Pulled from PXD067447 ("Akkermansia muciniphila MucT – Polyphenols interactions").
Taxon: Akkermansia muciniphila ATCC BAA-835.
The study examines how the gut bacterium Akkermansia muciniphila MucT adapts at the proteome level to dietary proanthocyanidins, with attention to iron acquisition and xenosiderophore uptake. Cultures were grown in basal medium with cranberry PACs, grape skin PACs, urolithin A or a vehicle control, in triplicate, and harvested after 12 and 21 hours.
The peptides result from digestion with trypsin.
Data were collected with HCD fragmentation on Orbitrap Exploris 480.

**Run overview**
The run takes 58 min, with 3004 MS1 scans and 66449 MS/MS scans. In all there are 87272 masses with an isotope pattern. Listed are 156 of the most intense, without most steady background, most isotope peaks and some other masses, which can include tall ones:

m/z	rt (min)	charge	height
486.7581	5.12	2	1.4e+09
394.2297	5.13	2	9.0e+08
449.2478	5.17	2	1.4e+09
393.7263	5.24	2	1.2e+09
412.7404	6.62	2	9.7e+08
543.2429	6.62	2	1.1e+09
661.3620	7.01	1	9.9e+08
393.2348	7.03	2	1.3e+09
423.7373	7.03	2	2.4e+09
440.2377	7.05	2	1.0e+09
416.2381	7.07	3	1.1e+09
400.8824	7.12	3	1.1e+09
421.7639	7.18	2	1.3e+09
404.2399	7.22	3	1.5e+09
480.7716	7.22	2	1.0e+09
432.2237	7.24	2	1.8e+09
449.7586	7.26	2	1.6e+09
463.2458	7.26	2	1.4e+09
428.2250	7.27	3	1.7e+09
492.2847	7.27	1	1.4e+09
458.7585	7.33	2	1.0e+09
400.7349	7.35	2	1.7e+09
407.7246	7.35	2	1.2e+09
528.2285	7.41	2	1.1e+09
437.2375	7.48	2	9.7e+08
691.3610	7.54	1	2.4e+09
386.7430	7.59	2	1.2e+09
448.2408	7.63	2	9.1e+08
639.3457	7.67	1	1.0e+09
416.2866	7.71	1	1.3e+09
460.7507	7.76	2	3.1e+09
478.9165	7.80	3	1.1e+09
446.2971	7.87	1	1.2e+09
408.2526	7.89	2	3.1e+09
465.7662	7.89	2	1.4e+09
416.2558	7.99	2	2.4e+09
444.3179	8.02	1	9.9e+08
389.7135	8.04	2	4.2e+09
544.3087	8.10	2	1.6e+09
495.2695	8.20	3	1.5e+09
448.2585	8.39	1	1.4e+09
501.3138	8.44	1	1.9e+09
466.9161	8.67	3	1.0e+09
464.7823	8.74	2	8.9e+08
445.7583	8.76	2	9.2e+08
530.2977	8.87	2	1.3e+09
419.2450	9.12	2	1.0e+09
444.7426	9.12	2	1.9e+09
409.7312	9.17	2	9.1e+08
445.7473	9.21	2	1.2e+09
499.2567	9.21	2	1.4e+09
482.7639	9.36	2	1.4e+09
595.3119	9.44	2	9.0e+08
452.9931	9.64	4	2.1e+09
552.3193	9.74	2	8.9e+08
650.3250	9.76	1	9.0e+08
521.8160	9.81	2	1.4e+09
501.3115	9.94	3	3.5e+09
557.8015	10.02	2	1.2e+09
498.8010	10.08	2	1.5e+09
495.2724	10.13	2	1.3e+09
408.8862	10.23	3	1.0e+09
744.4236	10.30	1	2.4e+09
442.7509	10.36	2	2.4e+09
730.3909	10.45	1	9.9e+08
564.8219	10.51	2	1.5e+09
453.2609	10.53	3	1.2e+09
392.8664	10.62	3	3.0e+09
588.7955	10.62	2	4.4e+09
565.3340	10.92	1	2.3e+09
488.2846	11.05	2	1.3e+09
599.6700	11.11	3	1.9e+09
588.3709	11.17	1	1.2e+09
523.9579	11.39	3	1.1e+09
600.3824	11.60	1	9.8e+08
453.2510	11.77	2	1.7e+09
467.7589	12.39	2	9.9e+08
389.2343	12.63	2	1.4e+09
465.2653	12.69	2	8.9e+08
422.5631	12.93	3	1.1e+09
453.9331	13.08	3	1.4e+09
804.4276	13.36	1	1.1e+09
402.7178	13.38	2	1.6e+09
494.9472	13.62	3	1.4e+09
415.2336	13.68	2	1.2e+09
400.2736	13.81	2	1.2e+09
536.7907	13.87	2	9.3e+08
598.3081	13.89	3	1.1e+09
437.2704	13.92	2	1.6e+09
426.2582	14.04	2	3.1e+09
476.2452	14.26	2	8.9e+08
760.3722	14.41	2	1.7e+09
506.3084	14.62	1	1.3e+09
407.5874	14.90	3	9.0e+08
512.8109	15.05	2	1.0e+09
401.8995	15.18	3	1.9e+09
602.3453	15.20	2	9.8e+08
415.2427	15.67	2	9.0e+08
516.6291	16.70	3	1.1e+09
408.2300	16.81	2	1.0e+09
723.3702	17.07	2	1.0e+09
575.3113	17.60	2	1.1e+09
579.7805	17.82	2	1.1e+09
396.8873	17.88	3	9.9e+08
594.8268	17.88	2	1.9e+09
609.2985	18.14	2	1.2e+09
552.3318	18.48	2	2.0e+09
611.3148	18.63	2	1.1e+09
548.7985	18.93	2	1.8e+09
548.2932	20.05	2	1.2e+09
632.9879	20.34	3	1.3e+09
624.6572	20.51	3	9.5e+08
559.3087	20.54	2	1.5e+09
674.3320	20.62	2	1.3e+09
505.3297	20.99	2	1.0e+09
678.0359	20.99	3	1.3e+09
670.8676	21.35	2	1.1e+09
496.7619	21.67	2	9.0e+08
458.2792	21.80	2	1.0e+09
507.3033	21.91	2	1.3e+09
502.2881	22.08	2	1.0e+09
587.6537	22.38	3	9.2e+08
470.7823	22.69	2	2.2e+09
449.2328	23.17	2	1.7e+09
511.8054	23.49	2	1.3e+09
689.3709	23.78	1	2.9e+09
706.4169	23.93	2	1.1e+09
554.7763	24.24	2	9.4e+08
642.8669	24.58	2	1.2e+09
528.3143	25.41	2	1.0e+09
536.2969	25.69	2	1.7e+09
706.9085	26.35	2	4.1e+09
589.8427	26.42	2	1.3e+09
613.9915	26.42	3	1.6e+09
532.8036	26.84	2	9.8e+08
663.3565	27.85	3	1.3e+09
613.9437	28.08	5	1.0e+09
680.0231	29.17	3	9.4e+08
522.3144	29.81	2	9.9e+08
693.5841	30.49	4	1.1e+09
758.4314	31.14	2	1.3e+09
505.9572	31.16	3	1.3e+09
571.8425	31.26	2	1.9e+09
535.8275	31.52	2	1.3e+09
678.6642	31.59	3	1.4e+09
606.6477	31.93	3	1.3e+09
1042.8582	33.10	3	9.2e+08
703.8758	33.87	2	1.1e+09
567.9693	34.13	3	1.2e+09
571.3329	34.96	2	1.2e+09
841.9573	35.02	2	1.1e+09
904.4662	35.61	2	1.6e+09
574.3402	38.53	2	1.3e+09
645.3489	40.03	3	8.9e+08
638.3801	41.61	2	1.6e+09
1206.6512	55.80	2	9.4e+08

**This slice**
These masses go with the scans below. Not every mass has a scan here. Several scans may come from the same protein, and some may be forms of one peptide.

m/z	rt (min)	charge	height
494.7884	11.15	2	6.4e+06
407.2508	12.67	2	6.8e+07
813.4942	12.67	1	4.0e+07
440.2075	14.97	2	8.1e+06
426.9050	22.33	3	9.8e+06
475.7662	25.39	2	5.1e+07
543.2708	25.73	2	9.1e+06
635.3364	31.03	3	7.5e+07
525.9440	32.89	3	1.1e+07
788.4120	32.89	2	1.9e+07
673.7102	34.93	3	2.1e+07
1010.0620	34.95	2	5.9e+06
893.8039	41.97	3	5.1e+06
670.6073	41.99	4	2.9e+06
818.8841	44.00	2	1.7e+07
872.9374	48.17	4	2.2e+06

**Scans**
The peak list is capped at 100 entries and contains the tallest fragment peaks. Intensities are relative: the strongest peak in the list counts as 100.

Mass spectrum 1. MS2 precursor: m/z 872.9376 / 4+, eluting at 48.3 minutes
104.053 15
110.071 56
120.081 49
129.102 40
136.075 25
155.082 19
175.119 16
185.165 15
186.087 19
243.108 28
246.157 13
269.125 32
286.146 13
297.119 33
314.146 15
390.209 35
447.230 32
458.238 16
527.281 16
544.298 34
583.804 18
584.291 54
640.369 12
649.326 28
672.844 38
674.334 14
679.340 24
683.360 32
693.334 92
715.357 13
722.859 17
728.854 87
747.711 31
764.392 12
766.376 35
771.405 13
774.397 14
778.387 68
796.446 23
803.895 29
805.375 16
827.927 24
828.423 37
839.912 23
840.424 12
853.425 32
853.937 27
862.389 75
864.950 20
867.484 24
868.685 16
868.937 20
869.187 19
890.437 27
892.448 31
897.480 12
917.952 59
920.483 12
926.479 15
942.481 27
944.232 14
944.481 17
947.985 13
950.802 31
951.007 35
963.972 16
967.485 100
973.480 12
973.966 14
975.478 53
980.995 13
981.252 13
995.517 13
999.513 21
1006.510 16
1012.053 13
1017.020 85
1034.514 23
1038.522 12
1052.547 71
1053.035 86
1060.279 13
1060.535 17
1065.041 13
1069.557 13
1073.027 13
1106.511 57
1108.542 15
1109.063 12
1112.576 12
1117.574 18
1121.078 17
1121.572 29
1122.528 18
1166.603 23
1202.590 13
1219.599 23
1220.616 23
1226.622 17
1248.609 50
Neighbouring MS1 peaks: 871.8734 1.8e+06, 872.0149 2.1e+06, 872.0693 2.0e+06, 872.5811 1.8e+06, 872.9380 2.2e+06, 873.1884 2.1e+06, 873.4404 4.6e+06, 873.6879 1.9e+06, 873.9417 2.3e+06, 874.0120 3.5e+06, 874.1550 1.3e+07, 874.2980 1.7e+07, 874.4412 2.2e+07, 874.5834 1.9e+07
Assignments:
y1 +R: 175.119
y2 +A: 246.157
y4 +SG: 390.209
y10^2+: 544.298
y13^2+ +AAD: 672.844
y15^2+ +FD: 803.895
y16^2+ +V: 853.425
y17^2+ +E: 917.952
y18^2+ +V: 967.485
y19^2+ +V: 1017.020
y20^2+ +A: 1052.547
y21^2+ +H: 1121.078
y21^3+: 747.711
b8: 897.480
b9 +Y: 1060.535
b10 +G: 1117.574
b11 +M: 1248.609
b12^2+ +H: 693.334
b13^2+ +A: 728.854
b14^2+ +V: 778.387
b15^2+ +V: 827.927
b16^2+ +E: 892.448
b19^2+ +VFD: 1073.027
b20^2+ +A: 1108.542
b27^3+: 995.517
y3-17: 286.146
y7-17: 715.357
y8-17: 828.423
b18-18^2+: 1006.510
a2: 185.165
a11: 1220.616
prec-17^4+: 868.685
immonium M: 104.053
immonium H: 110.071
immonium F: 120.081
immonium Y: 136.075
prec-17^4+ iso1: 868.937
prec-17^4+ iso2: 869.187
y21^2+ iso1: 1121.572
Sequences that fit:
#1 VLREQAEAYGMHAVVEVFDAADLEIARDSGAR (firm)
Protein: indole-3-glycerol-phosphate synthase (Amuc_1533, B2ULG7)
Probable second peptide in the scan: VLGADALMLGMCLPDAR (2+), giving y4 458.238, b6 527.281, b7 640.369, y6 674.334, b8 771.405, y7 805.375, y8 862.389, y9 975.478, y10 1106.511, y11 1219.599

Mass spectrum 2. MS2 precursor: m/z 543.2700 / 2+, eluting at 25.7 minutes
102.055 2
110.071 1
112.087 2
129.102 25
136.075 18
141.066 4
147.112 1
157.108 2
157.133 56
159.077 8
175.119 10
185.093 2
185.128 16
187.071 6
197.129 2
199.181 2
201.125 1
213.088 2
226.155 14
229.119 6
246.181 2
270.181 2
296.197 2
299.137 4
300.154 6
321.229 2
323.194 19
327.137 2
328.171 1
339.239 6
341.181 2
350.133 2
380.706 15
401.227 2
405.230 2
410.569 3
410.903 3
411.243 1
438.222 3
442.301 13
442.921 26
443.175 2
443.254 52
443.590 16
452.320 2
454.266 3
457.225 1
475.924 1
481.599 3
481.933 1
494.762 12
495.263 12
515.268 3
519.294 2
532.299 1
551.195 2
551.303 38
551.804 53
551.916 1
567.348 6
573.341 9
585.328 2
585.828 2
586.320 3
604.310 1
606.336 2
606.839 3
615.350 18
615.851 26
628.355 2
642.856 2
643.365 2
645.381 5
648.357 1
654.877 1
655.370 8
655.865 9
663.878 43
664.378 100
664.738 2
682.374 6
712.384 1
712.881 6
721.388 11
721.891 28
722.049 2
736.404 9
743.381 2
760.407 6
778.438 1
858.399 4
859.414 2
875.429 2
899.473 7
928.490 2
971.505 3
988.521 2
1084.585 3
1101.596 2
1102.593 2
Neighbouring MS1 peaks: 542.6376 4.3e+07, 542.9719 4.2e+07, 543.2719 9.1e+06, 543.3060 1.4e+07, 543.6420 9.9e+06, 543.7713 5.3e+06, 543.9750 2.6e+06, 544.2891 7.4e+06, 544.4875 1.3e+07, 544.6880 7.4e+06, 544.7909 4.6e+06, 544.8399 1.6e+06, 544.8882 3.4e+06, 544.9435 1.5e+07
Assignments:
y1 +K: 147.112
y2 +V: 246.181
y4 +PV: 442.301
y5 +M: 573.341
y6 +Y: 736.404
y7 +Y: 899.473
b2 +GE: 187.071
b3 +Y: 350.133
y1-18: 129.102
a2: 159.077
immonium E: 102.055
immonium Y: 136.075
Sequences that fit:
#1 GEYYMPVVK (good)
Protein: Alanine racemase (Amuc_2011, B2UP50)
Probable second peptide in the scan: AIDPKLIDDLNSRR (3+), giving y1 175.119, b2 185.128, b3 300.154, y5 645.381, y6 760.407, y7 875.429, y8 988.521, y9 1101.596

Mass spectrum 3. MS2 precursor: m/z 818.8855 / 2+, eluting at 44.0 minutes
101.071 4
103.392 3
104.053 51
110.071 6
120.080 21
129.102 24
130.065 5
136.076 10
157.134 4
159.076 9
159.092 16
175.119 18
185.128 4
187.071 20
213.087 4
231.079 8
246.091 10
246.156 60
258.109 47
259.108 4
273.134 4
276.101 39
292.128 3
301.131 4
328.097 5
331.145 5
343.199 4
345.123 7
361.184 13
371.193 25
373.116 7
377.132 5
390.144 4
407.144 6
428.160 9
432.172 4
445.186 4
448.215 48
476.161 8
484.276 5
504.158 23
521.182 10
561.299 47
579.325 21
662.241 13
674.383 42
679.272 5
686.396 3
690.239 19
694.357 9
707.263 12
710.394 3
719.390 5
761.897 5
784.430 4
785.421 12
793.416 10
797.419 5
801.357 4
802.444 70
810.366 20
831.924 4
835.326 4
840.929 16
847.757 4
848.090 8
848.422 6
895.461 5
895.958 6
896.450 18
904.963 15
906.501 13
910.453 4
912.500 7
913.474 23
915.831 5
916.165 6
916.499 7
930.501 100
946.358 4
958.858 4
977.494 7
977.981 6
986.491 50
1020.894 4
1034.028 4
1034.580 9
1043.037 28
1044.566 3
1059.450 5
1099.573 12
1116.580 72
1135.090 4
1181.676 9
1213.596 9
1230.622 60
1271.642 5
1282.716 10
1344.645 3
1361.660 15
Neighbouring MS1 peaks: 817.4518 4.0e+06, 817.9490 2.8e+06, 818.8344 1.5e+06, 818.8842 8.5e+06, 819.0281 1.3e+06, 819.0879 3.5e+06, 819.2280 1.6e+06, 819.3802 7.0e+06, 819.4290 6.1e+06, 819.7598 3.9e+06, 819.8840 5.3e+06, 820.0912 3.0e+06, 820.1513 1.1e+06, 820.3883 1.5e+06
Assignments:
y1 +R: 175.119
y2 +A: 246.156
y3 +D: 361.184
y4 +S: 448.215
y5 +L: 561.299
y6 +L: 674.383
y7 +Q: 802.444
y8 +Q: 930.501
y9 +W: 1116.580
y10 +N: 1230.622
y11 +M: 1361.660
b3 +SGM: 276.101
b4 +M: 407.144
b5 +N: 521.182
b6 +W: 707.263
b7 +Q: 835.326
y7-18: 784.430
y7-17: 785.421
y8-17: 913.474
y10-17: 1213.596
y11-17: 1344.645
b5-17: 504.158
b6-17: 690.239
b8-17: 946.358
a6: 679.272
prec-17^2+: 810.366
internal MN: 246.091
internal NW-28: 273.134
internal NW: 301.131
internal MMN: 377.132
internal MNW: 432.172
immonium Q: 101.071
immonium M: 104.053
immonium W: 159.092
Sequences that fit:
#1 SGMMNWQQLLSDAR (firm)
Protein: Deoxyguanosinetriphosphate triphosphohydrolase (CXT95_10375, A0AAX0WHM5)
Probable second peptide in the scan: DAALLYQSACHTFKLVDGAYIR (3+), giving b2 187.071, b3 258.109, b4 371.193, b5 484.276, y5 579.325, y7 793.416, y8 906.501, y11 1282.716

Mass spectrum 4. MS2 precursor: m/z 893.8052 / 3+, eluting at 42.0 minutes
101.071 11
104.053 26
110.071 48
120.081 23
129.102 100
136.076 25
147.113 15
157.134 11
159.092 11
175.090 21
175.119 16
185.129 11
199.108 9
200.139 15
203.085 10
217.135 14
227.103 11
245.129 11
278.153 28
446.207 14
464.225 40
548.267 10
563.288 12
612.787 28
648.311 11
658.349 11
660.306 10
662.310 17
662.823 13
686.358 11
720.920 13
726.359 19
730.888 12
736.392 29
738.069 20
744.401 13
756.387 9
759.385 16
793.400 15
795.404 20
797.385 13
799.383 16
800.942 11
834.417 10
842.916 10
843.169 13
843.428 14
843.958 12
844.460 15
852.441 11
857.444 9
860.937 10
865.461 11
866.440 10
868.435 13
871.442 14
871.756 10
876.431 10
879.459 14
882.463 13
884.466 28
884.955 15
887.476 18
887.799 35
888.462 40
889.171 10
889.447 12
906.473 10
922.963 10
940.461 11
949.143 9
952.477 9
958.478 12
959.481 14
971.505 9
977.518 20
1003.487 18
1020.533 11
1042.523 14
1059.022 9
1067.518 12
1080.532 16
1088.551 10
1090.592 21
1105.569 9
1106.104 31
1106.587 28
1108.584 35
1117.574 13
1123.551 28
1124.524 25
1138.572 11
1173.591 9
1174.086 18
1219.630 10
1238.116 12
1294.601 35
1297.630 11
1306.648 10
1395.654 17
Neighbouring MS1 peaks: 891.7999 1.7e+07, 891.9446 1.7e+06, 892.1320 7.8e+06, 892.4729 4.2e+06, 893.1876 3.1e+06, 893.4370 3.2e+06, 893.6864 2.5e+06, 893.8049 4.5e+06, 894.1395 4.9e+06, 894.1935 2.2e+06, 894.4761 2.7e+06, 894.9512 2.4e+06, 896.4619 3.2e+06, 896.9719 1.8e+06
Assignments:
y1 +R: 175.119
y4 +MAS: 464.225
y7 +LTD: 793.400
y8 +L: 906.473
y9 +A: 977.518
y10 +I: 1090.592
y11 +E: 1219.630
b2 +ML: 245.129
b12^2+: 730.888
b13^2+ +E: 795.404
b15^2+ +IA: 887.476
b19^2+: 1108.584
y8-18: 888.462
y8-17: 889.447
y9-18: 959.481
b6-17: 759.385
b14-17^2+: 843.428
a2: 217.135
prec-18^3+: 887.799
immonium M: 104.053
immonium F: 120.081
Sequences that fit:
#1 MLLDRFREAKAEEIALLTDMASR (good)
Protein: indole-3-glycerol-phosphate synthase (Amuc_1533, B2ULG7)
Probable second peptide in the scan: MAKDVDNALHEVIQTWGHKTPEEAAAYVADMK (4+), giving y1 147.113, b2 203.085, y2 278.153, b4 446.207, y5 563.288, b6 660.306, y7 797.385, y12 1294.601, y13 1395.654

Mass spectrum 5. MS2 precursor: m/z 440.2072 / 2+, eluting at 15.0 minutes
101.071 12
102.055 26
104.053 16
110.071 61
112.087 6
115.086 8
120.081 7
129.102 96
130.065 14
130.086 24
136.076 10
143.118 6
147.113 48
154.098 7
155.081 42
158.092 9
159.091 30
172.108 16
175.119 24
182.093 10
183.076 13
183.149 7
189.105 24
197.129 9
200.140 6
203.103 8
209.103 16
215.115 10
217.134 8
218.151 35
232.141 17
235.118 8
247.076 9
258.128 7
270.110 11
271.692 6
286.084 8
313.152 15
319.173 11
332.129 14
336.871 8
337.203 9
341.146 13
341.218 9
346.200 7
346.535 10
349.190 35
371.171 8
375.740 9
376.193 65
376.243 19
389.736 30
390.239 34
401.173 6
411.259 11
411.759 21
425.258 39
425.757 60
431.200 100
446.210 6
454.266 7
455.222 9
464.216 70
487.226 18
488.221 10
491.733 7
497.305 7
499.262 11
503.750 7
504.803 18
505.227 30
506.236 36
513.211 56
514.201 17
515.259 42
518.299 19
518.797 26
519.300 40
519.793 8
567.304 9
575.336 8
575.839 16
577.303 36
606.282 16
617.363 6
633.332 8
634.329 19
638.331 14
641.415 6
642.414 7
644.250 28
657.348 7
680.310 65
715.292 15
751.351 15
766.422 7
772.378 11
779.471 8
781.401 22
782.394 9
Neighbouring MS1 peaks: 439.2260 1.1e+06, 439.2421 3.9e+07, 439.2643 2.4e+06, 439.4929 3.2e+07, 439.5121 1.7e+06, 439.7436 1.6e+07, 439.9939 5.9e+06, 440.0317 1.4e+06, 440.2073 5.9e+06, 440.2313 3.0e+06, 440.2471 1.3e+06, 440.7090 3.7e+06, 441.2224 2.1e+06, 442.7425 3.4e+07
Assignments:
y1 +K: 147.113
y2 +A: 218.151
y3 +M: 349.190
y4 +D: 464.216
y5 +L: 577.303
y6 +C: 680.310
y7 +A: 751.351
y1-18: 129.102
y1-17: 130.086
y2-18: 200.140
y4-18: 446.210
b2-18: 182.093
b2-17: 183.076
b3-17: 286.084
b5-18: 513.211
b5-17: 514.201
b6-18: 644.250
b7-18: 715.292
a1: 101.071
a2: 172.108
prec-18^2+: 431.200
internal CLD: 332.129
immonium M: 104.053
Sequences that fit:
#1 QACLDMAK (firm)
Protein: indole-3-glycerol-phosphate synthase (Amuc_1533, B2ULG7)

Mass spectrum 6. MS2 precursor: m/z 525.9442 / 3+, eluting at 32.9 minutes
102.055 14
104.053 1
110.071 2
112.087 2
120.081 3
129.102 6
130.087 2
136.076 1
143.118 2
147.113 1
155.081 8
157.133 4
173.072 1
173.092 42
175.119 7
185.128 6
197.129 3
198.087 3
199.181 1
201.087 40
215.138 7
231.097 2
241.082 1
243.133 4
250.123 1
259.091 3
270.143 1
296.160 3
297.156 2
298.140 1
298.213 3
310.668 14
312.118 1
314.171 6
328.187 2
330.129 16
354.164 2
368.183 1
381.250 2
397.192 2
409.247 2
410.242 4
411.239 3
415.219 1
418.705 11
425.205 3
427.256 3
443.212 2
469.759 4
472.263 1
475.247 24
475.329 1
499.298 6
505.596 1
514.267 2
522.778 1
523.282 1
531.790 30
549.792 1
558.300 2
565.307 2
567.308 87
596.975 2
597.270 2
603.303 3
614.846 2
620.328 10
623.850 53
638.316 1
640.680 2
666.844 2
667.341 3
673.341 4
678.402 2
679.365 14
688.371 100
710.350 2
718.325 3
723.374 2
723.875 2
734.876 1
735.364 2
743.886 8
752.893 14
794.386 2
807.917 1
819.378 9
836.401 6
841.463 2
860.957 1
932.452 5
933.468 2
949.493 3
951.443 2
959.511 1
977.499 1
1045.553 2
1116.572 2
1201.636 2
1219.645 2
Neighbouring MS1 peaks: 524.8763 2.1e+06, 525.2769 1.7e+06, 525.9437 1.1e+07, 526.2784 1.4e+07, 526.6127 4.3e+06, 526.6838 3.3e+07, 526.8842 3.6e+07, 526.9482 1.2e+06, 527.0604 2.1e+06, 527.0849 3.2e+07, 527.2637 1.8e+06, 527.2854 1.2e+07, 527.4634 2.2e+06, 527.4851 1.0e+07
Assignments:
y1 +R: 175.119
y5: 620.328
y5^2+: 310.668
y6^2+ +D: 368.183
y7 +T: 836.401
y7^2+: 418.705
y8 +L: 949.493
y8^2+: 475.247
y9^2+ +L: 531.790
y10^2+ +A: 567.308
y11^2+ +I: 623.850
y12^2+ +E: 688.371
y13^2+ +E: 752.893
b2 +AE: 201.087
b3 +E: 330.129
b4 +I: 443.212
b8: 841.463
y4-17: 472.263
y5-17: 603.303
y6-17: 718.325
y7-17: 819.378
y8-17: 932.452
y9-17: 1045.553
y10-17: 1116.572
y10-18^2+: 558.300
y11-18^2+: 614.846
y12-18^2+: 679.365
y13-18^2+: 743.886
b3-18: 312.118
b4-18: 425.205
a2: 173.092
a4: 415.219
internal IA-28: 157.133
internal IA: 185.128
internal LT-18: 197.129
internal LT: 215.138
internal EE-28: 231.097
internal EE-18: 241.082
internal EI: 243.133
internal EE: 259.091
internal EIA-18: 296.160
internal IAL: 298.213
internal EIA: 314.171
internal EIAL: 427.256
immonium E: 102.055
immonium M: 104.053
immonium R-17: 112.087
Sequences that fit:
#1 AEEIALLTDMASRR (firm)
Protein: indole-3-glycerol-phosphate synthase (Amuc_1533, B2ULG7)
Probable second peptide in the scan: IRTQISAAHTREQLDKAIEAFCK (5+), giving y1 147.113, y2 250.123, y3 397.192, b4 499.298, y5 597.270, y6 710.350

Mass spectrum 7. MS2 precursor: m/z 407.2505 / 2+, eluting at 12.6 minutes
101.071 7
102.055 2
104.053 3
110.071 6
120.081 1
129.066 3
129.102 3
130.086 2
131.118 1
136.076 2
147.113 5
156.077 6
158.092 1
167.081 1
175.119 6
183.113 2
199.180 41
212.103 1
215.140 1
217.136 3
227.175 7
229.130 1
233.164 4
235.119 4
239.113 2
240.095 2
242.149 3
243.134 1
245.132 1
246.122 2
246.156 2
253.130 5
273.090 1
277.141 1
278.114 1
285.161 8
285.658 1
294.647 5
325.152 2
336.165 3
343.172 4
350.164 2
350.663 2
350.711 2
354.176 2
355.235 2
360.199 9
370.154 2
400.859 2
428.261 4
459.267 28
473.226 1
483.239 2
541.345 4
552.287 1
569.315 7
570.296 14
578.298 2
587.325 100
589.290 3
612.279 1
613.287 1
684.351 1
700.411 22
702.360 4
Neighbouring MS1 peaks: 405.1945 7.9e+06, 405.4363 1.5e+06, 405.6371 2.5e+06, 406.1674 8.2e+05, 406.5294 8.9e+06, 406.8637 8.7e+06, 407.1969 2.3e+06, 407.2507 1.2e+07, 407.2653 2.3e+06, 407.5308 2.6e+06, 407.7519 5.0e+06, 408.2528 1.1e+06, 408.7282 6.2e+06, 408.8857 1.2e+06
Assignments:
y1 +R: 175.119
y2 +A: 246.156
y3 +N: 360.199
y4 +V: 459.267
y5 +Q: 587.325
y6 +I: 700.411
y6^2+: 350.711
b2 +II: 227.175
b3 +Q: 355.235
y1-17: 158.092
y2-17: 229.130
y3-17: 343.172
y5-17: 570.296
a2: 199.180
internal IQ: 242.149
immonium Q: 101.071
Sequences that fit:
#1 IIQVNAR (firm)
Protein: indole-3-glycerol-phosphate synthase (Amuc_1533, B2ULG7)

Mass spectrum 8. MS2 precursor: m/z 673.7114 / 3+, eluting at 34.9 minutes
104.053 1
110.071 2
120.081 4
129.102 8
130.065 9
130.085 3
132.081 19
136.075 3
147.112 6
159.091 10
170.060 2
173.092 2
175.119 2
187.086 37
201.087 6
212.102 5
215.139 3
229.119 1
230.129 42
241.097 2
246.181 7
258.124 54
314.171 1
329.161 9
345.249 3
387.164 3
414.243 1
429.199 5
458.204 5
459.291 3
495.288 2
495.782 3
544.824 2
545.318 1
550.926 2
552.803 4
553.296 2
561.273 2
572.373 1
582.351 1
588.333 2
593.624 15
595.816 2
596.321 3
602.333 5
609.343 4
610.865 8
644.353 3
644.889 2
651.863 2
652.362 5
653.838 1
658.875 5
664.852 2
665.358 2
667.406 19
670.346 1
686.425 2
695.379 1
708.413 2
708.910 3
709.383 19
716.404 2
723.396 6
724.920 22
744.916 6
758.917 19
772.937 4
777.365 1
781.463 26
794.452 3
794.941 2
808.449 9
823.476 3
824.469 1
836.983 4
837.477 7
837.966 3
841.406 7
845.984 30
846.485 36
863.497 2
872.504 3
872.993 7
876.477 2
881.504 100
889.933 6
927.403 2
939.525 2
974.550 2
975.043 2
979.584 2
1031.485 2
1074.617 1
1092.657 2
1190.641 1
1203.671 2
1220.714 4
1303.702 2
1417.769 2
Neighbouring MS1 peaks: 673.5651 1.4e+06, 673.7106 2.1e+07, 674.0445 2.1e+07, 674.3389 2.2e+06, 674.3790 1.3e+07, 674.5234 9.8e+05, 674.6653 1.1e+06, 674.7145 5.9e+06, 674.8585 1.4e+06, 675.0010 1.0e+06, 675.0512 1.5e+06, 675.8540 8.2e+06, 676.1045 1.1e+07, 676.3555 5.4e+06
Assignments:
y1 +K: 147.112
y2 +V: 246.181
y3 +V: 345.249
y4 +N: 459.291
y5 +L: 572.373
y6 +N: 686.425
y7 +H: 823.476
y8 +R: 979.584
y9 +I: 1092.657
y10^2+ +A: 582.351
y11 +G: 1220.714
y11^2+: 610.865
y12^2+ +L: 667.406
y13^2+ +D: 724.920
y14^2+ +I: 781.463
y15^2+ +E: 845.984
y16^2+ +A: 881.504
y17^2+ +W: 974.550
b2 +AW: 258.124
b3 +A: 329.161
b4 +E: 458.204
y1-18: 129.102
y1-17: 130.085
y13-17^2+: 716.404
y15-18^2+: 836.983
y15-17^2+: 837.477
y16-18^2+: 872.504
y16-17^2+: 872.993
a2: 230.129
internal AE-28: 173.092
internal AE: 201.087
internal ID: 229.119
internal AEI: 314.171
internal WAE: 387.164
internal AEID: 429.199
immonium H: 110.071
immonium W: 159.091
y15^2+ iso1: 846.485
y17^2+ iso1: 975.043
Sequences that fit:
#1 AWAEIDLGAIRHNLNVVK (firm)
Protein: Alanine racemase (Amuc_2011, B2UP50)

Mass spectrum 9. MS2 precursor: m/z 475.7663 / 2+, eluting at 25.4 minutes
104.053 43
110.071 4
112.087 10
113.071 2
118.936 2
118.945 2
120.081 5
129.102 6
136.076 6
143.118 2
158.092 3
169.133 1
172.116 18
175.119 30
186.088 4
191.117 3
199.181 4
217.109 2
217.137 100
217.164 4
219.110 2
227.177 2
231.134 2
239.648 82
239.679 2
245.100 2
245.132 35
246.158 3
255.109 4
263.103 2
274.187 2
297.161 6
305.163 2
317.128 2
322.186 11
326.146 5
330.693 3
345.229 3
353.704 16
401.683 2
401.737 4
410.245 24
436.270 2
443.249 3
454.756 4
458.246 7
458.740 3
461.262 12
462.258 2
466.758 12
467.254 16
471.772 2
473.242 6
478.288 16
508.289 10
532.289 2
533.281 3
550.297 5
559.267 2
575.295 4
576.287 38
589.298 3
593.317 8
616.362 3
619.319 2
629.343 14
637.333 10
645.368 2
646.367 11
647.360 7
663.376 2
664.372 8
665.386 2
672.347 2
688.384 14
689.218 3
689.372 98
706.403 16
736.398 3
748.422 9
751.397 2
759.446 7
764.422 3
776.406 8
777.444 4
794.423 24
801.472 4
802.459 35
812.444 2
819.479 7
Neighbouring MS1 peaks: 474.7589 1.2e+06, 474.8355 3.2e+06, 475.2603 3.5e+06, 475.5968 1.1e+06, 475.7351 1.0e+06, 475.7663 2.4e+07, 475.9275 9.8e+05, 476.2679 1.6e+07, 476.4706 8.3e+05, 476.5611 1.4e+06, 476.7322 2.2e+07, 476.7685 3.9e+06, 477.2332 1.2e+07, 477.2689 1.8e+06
Assignments:
y1 +R: 175.119
y2 +F: 322.186
y3 +R: 478.288
y4 +D: 593.317
y4^2+: 297.161
y5 +L: 706.403
y5^2+: 353.704
y6 +L: 819.479
y6^2+: 410.245
b2 +ML: 245.132
b4 +LD: 473.242
b5 +R: 629.343
b6 +F: 776.406
y1-17: 158.092
y2-17: 305.163
y3-17: 461.262
y4-17: 576.287
y5-18: 688.384
y5-17: 689.372
y6-18: 801.472
y6-17: 802.459
a2: 217.137
prec-18^2+: 466.758
prec-17^2+: 467.254
internal LL-28: 199.181
internal LL: 227.177
internal LDRF: 532.289
immonium M: 104.053
immonium R-17: 112.087
immonium F: 120.081
Sequences that fit:
#1 MLLDRFR (firm)
Protein: indole-3-glycerol-phosphate synthase (Amuc_1533, B2ULG7)
Probable second peptide in the scan: MDKTIVVEYVAR (3+), giving y2 246.158, y4 508.289, b5 589.298, y5 637.333, y6 736.398

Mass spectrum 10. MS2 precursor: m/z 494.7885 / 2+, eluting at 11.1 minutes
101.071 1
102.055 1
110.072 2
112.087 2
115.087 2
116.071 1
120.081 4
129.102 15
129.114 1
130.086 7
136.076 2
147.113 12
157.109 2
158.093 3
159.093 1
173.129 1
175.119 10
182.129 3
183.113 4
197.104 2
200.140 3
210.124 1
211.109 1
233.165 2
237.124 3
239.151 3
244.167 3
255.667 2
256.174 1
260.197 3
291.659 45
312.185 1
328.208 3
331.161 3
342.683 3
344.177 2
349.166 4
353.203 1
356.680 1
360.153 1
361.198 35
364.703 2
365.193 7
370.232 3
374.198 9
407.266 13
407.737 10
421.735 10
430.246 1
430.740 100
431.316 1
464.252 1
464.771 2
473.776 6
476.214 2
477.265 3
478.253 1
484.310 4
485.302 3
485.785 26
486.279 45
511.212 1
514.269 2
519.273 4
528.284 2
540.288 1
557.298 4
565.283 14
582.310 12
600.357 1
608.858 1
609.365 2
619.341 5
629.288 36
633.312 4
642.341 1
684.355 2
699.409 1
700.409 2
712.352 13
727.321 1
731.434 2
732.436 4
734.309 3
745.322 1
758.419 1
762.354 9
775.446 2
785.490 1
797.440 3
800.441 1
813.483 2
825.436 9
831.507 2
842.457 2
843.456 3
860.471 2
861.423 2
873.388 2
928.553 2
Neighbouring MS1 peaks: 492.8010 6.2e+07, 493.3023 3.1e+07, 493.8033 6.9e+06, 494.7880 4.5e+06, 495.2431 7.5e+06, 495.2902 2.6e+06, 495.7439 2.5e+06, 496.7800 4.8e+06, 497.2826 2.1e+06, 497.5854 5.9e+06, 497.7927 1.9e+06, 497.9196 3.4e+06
Assignments:
y1 +K: 147.113
y2 +L: 260.197
y3 +F: 407.266
y5 +PD: 619.341
y6 +R: 775.446
b3 +GRR: 370.232
b5 +PD: 582.310
b5^2+: 291.659
b6^2+ +F: 365.193
b7 +L: 842.457
b7^2+: 421.735
y1-18: 129.102
y1-17: 130.086
y6-17: 758.419
b2-17: 197.104
b3-17: 353.203
b5-17: 565.283
b6-17: 712.352
b6-17^2+: 356.680
b7-17: 825.436
prec-18^2+: 485.785
prec-17^2+: 486.279
internal PDF: 360.153
immonium R-17: 112.087
immonium F: 120.081
immonium R: 129.114
Sequences that fit:
#1 GRRPDFLK (good)
Protein: indole-3-glycerol-phosphate synthase (Amuc_1533, B2ULG7)

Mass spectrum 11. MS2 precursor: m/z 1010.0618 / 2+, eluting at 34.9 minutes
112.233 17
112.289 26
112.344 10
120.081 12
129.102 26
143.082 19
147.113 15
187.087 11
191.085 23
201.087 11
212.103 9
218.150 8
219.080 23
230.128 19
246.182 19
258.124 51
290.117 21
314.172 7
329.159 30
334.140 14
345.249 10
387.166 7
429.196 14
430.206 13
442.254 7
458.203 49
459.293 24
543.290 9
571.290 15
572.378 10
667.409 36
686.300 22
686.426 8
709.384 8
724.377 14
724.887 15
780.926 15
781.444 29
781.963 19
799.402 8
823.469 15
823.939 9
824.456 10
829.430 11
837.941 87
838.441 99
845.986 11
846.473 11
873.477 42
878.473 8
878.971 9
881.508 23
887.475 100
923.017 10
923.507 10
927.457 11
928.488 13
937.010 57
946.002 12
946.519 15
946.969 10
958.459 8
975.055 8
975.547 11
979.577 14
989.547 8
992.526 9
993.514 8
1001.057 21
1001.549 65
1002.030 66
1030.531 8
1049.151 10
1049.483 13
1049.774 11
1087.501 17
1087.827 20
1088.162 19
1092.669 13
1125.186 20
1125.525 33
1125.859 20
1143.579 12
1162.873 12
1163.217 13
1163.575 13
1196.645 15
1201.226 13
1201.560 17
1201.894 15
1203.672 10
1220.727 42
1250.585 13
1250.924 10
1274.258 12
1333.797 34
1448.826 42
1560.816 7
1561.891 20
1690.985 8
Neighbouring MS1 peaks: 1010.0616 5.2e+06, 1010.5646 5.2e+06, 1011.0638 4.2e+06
Same neutral mass as scan 8, in a different charge state and at about the same time. Recurring here: that scan's y6, y7, y8, y9, y11, y12^2+, y15^2+ and y16^2+.
Assignments:
y1 +K: 147.113
y2 +V: 246.182
y3 +V: 345.249
y4 +N: 459.293
y5 +L: 572.378
y6 +N: 686.426
y7 +H: 823.469
y8 +R: 979.577
y9 +I: 1092.669
y11 +GA: 1220.727
y12 +L: 1333.797
y12^2+: 667.409
y13 +D: 1448.826
y15 +EI: 1690.985
y15^2+: 845.986
y16^2+ +A: 881.508
b2 +AW: 258.124
b3 +A: 329.159
b4 +E: 458.203
b5 +I: 571.290
b7 +DL: 799.402
b9 +GA: 927.457
b11 +IR: 1196.645
b13^2+ +HN: 724.377
b14 +L: 1560.816
b14^2+: 780.926
b15^2+ +N: 837.941
b16^2+ +V: 887.475
b17^2+ +V: 937.010
y1-18: 129.102
b15-17^2+: 829.430
b16-18^2+: 878.473
b16-17^2+: 878.971
b17-17^2+: 928.488
a2: 230.128
a4: 430.206
a5: 543.290
prec-18^2+: 1001.057
prec-17^2+: 1001.549
internal AE: 201.087
internal AEI: 314.172
internal WAE: 387.166
internal AEID: 429.196
b15^2+ iso1: 838.441
Sequences that fit:
#1 AWAEIDLGAIRHNLNVVK (firm)
Protein: Alanine racemase (Amuc_2011, B2UP50)

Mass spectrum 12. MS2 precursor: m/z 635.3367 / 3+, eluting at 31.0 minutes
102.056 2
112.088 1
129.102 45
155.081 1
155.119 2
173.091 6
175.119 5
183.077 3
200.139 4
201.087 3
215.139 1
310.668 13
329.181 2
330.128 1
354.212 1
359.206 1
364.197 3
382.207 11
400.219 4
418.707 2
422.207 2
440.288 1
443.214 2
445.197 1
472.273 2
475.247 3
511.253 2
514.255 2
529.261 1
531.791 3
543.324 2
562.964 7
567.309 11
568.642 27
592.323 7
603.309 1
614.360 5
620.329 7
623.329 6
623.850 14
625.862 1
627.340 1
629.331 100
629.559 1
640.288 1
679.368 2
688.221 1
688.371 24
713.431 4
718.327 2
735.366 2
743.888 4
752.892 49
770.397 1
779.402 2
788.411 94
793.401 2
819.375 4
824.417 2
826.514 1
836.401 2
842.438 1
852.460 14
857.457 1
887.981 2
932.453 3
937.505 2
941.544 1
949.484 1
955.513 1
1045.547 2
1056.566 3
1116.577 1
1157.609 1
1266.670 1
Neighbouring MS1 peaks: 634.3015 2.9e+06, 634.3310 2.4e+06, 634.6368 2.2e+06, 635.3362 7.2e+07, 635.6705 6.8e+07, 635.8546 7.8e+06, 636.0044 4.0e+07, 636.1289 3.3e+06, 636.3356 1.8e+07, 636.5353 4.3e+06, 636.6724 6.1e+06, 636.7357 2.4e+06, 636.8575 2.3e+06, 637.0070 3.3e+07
Relative to scan 6, this peptide measures about 328.18 Da heavier. Recurring here: scan 6's y7^2+, y8, y8^2+, y9^2+, y10^2+, y11^2+, y12^2+ and y13^2+. Moved by the same mass: that scan's b2 to 529.261 (b5 here).
Assignments:
y1 +R: 175.119
y5: 620.329
y5^2+: 310.668
y7 +TD: 836.401
y7^2+: 418.707
y8 +L: 949.484
y8^2+: 475.247
y9^2+ +L: 531.791
y10^2+ +A: 567.309
y11^2+ +I: 623.850
y12^2+ +E: 688.371
y13^2+ +E: 752.892
y14^2+ +A: 788.411
y15^2+ +K: 852.460
y15^3+: 568.642
y16^2+ +A: 887.981
y16^3+: 592.323
b2 +EA: 201.087
b3 +K: 329.181
b4 +A: 400.219
b5 +E: 529.261
b9: 955.513
y5-17: 603.309
y6-17: 718.327
y7-17: 819.375
y8-17: 932.453
y9-17: 1045.547
y10-17: 1116.577
y12-18^2+: 679.368
y14-18^2+: 779.402
b2-18: 183.077
b4-18: 382.207
b5-18: 511.253
b6-18: 640.288
b8-18: 824.417
b9-18: 937.505
a1: 102.056
a2: 173.091
prec-18^3+: 629.331
internal AK: 200.139
internal AEE: 330.128
internal AEEI: 443.214
immonium R-17: 112.088
Sequences that fit:
#1 EAKAEEIALLTDMASRR (firm)
Protein: indole-3-glycerol-phosphate synthase (Amuc_1533, B2ULG7)
Probable second peptide in the scan: ITDDLVAAISPR (2+), giving b2 215.139, y3 359.206, y5 543.324, y6 614.360, y7 713.431, y8 826.514, y9 941.544, y10 1056.566, y11 1157.609

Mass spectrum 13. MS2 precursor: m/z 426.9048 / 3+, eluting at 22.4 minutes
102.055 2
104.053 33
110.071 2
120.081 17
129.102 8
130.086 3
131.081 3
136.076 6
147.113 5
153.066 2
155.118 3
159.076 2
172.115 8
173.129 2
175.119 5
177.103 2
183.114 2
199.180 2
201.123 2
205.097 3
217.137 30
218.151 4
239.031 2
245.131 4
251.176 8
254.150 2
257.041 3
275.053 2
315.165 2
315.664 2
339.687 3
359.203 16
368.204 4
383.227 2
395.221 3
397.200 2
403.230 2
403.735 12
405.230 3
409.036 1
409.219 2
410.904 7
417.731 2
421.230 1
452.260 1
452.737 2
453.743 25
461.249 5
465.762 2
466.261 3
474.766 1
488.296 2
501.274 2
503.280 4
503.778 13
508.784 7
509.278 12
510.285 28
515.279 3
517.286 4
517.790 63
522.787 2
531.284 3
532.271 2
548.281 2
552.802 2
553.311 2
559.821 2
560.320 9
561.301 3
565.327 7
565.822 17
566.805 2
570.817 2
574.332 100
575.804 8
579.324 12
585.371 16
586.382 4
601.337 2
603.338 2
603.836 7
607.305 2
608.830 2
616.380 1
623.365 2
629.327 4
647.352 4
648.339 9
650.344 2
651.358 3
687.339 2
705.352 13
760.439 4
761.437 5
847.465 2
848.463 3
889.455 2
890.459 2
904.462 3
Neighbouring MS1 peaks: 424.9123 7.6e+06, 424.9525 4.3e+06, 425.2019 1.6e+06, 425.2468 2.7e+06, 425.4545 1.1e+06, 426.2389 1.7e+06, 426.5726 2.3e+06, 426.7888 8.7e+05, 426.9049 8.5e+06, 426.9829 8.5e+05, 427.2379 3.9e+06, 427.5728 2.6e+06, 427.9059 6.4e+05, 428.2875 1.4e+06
Compared with scan 9, the neutral mass is about 328.17 Da heavier. Shared peaks include that scan's b2. Moved by the same mass, divided by the ion's charge: that scan's y4^2+ to 461.249 (y7^2+ here), y5^2+ to 517.790 (y8^2+ here), y6^2+ to 574.332 (y9^2+ here).
Assignments:
y1 +K: 147.113
y2 +A: 218.151
y6^2+: 403.735
y7^2+ +D: 461.249
y8^2+ +L: 517.790
y9^2+ +L: 574.332
y9^3+: 383.227
b2 +ML: 245.131
b8^2+: 531.284
b9^2+ +A: 566.805
y1-18: 129.102
y1-17: 130.086
y2-17: 201.123
y6-17^2+: 395.221
y7-17: 904.462
y7-17^2+: 452.737
y8-18^2+: 508.784
y8-17^2+: 509.278
y9-18^2+: 565.327
y9-17^2+: 565.822
a2: 217.137
prec-17^3+: 421.230
immonium E: 102.055
immonium M: 104.053
immonium F: 120.081
Sequences that fit:
#1 MLLDRFREAK (firm)
Protein: indole-3-glycerol-phosphate synthase (Amuc_1533, B2ULG7)

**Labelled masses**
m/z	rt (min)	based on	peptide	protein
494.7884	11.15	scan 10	GRRPDFLK	indole-3-glycerol-phosphate synthase (B2ULG7)
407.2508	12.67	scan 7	IIQVNAR	indole-3-glycerol-phosphate synthase (B2ULG7)
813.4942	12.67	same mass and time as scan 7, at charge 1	IIQVNAR	indole-3-glycerol-phosphate synthase (B2ULG7)
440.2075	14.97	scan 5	QACLDMAK	indole-3-glycerol-phosphate synthase (B2ULG7)
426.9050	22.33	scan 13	MLLDRFREAK	indole-3-glycerol-phosphate synthase (B2ULG7)
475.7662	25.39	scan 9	MLLDRFR	indole-3-glycerol-phosphate synthase (B2ULG7)
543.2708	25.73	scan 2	GEYYMPVVK	Alanine racemase (B2UP50)
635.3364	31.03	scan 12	EAKAEEIALLTDMASRR	indole-3-glycerol-phosphate synthase (B2ULG7)
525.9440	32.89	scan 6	AEEIALLTDMASRR	indole-3-glycerol-phosphate synthase (B2ULG7)
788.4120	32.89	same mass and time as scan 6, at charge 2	AEEIALLTDMASRR	indole-3-glycerol-phosphate synthase (B2ULG7)
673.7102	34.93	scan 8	AWAEIDLGAIRHNLNVVK	Alanine racemase (B2UP50)
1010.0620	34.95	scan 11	AWAEIDLGAIRHNLNVVK	Alanine racemase (B2UP50)
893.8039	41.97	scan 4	MLLDRFREAKAEEIALLTDMASR	indole-3-glycerol-phosphate synthase (B2ULG7)
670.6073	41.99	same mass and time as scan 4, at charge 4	MLLDRFREAKAEEIALLTDMASR	indole-3-glycerol-phosphate synthase (B2ULG7)
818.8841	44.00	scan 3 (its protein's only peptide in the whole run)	SGMMNWQQLLSDAR	Deoxyguanosinetriphosphate triphosphohydrolase (A0AAX0WHM5) (rests on one peptide)
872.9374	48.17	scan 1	VLREQAEAYGMHAVVEVFDAADLEIARDSGAR	indole-3-glycerol-phosphate synthase (B2ULG7)

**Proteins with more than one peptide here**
- Scans 1, 4, 5, 6, 7, 9, 10, 12 and 13: 9 peptides of indole-3-glycerol-phosphate synthase (Amuc_1533, B2ULG7). These scans cover residues 1-24, 32-39, 151-189 and 199-206 of its 261 residues.
- Scans 2, 8 and 11: 2 peptides of Alanine racemase (Amuc_2011, B2UP50). These scans cover residues 9-26 and 31-39 of its 368 residues.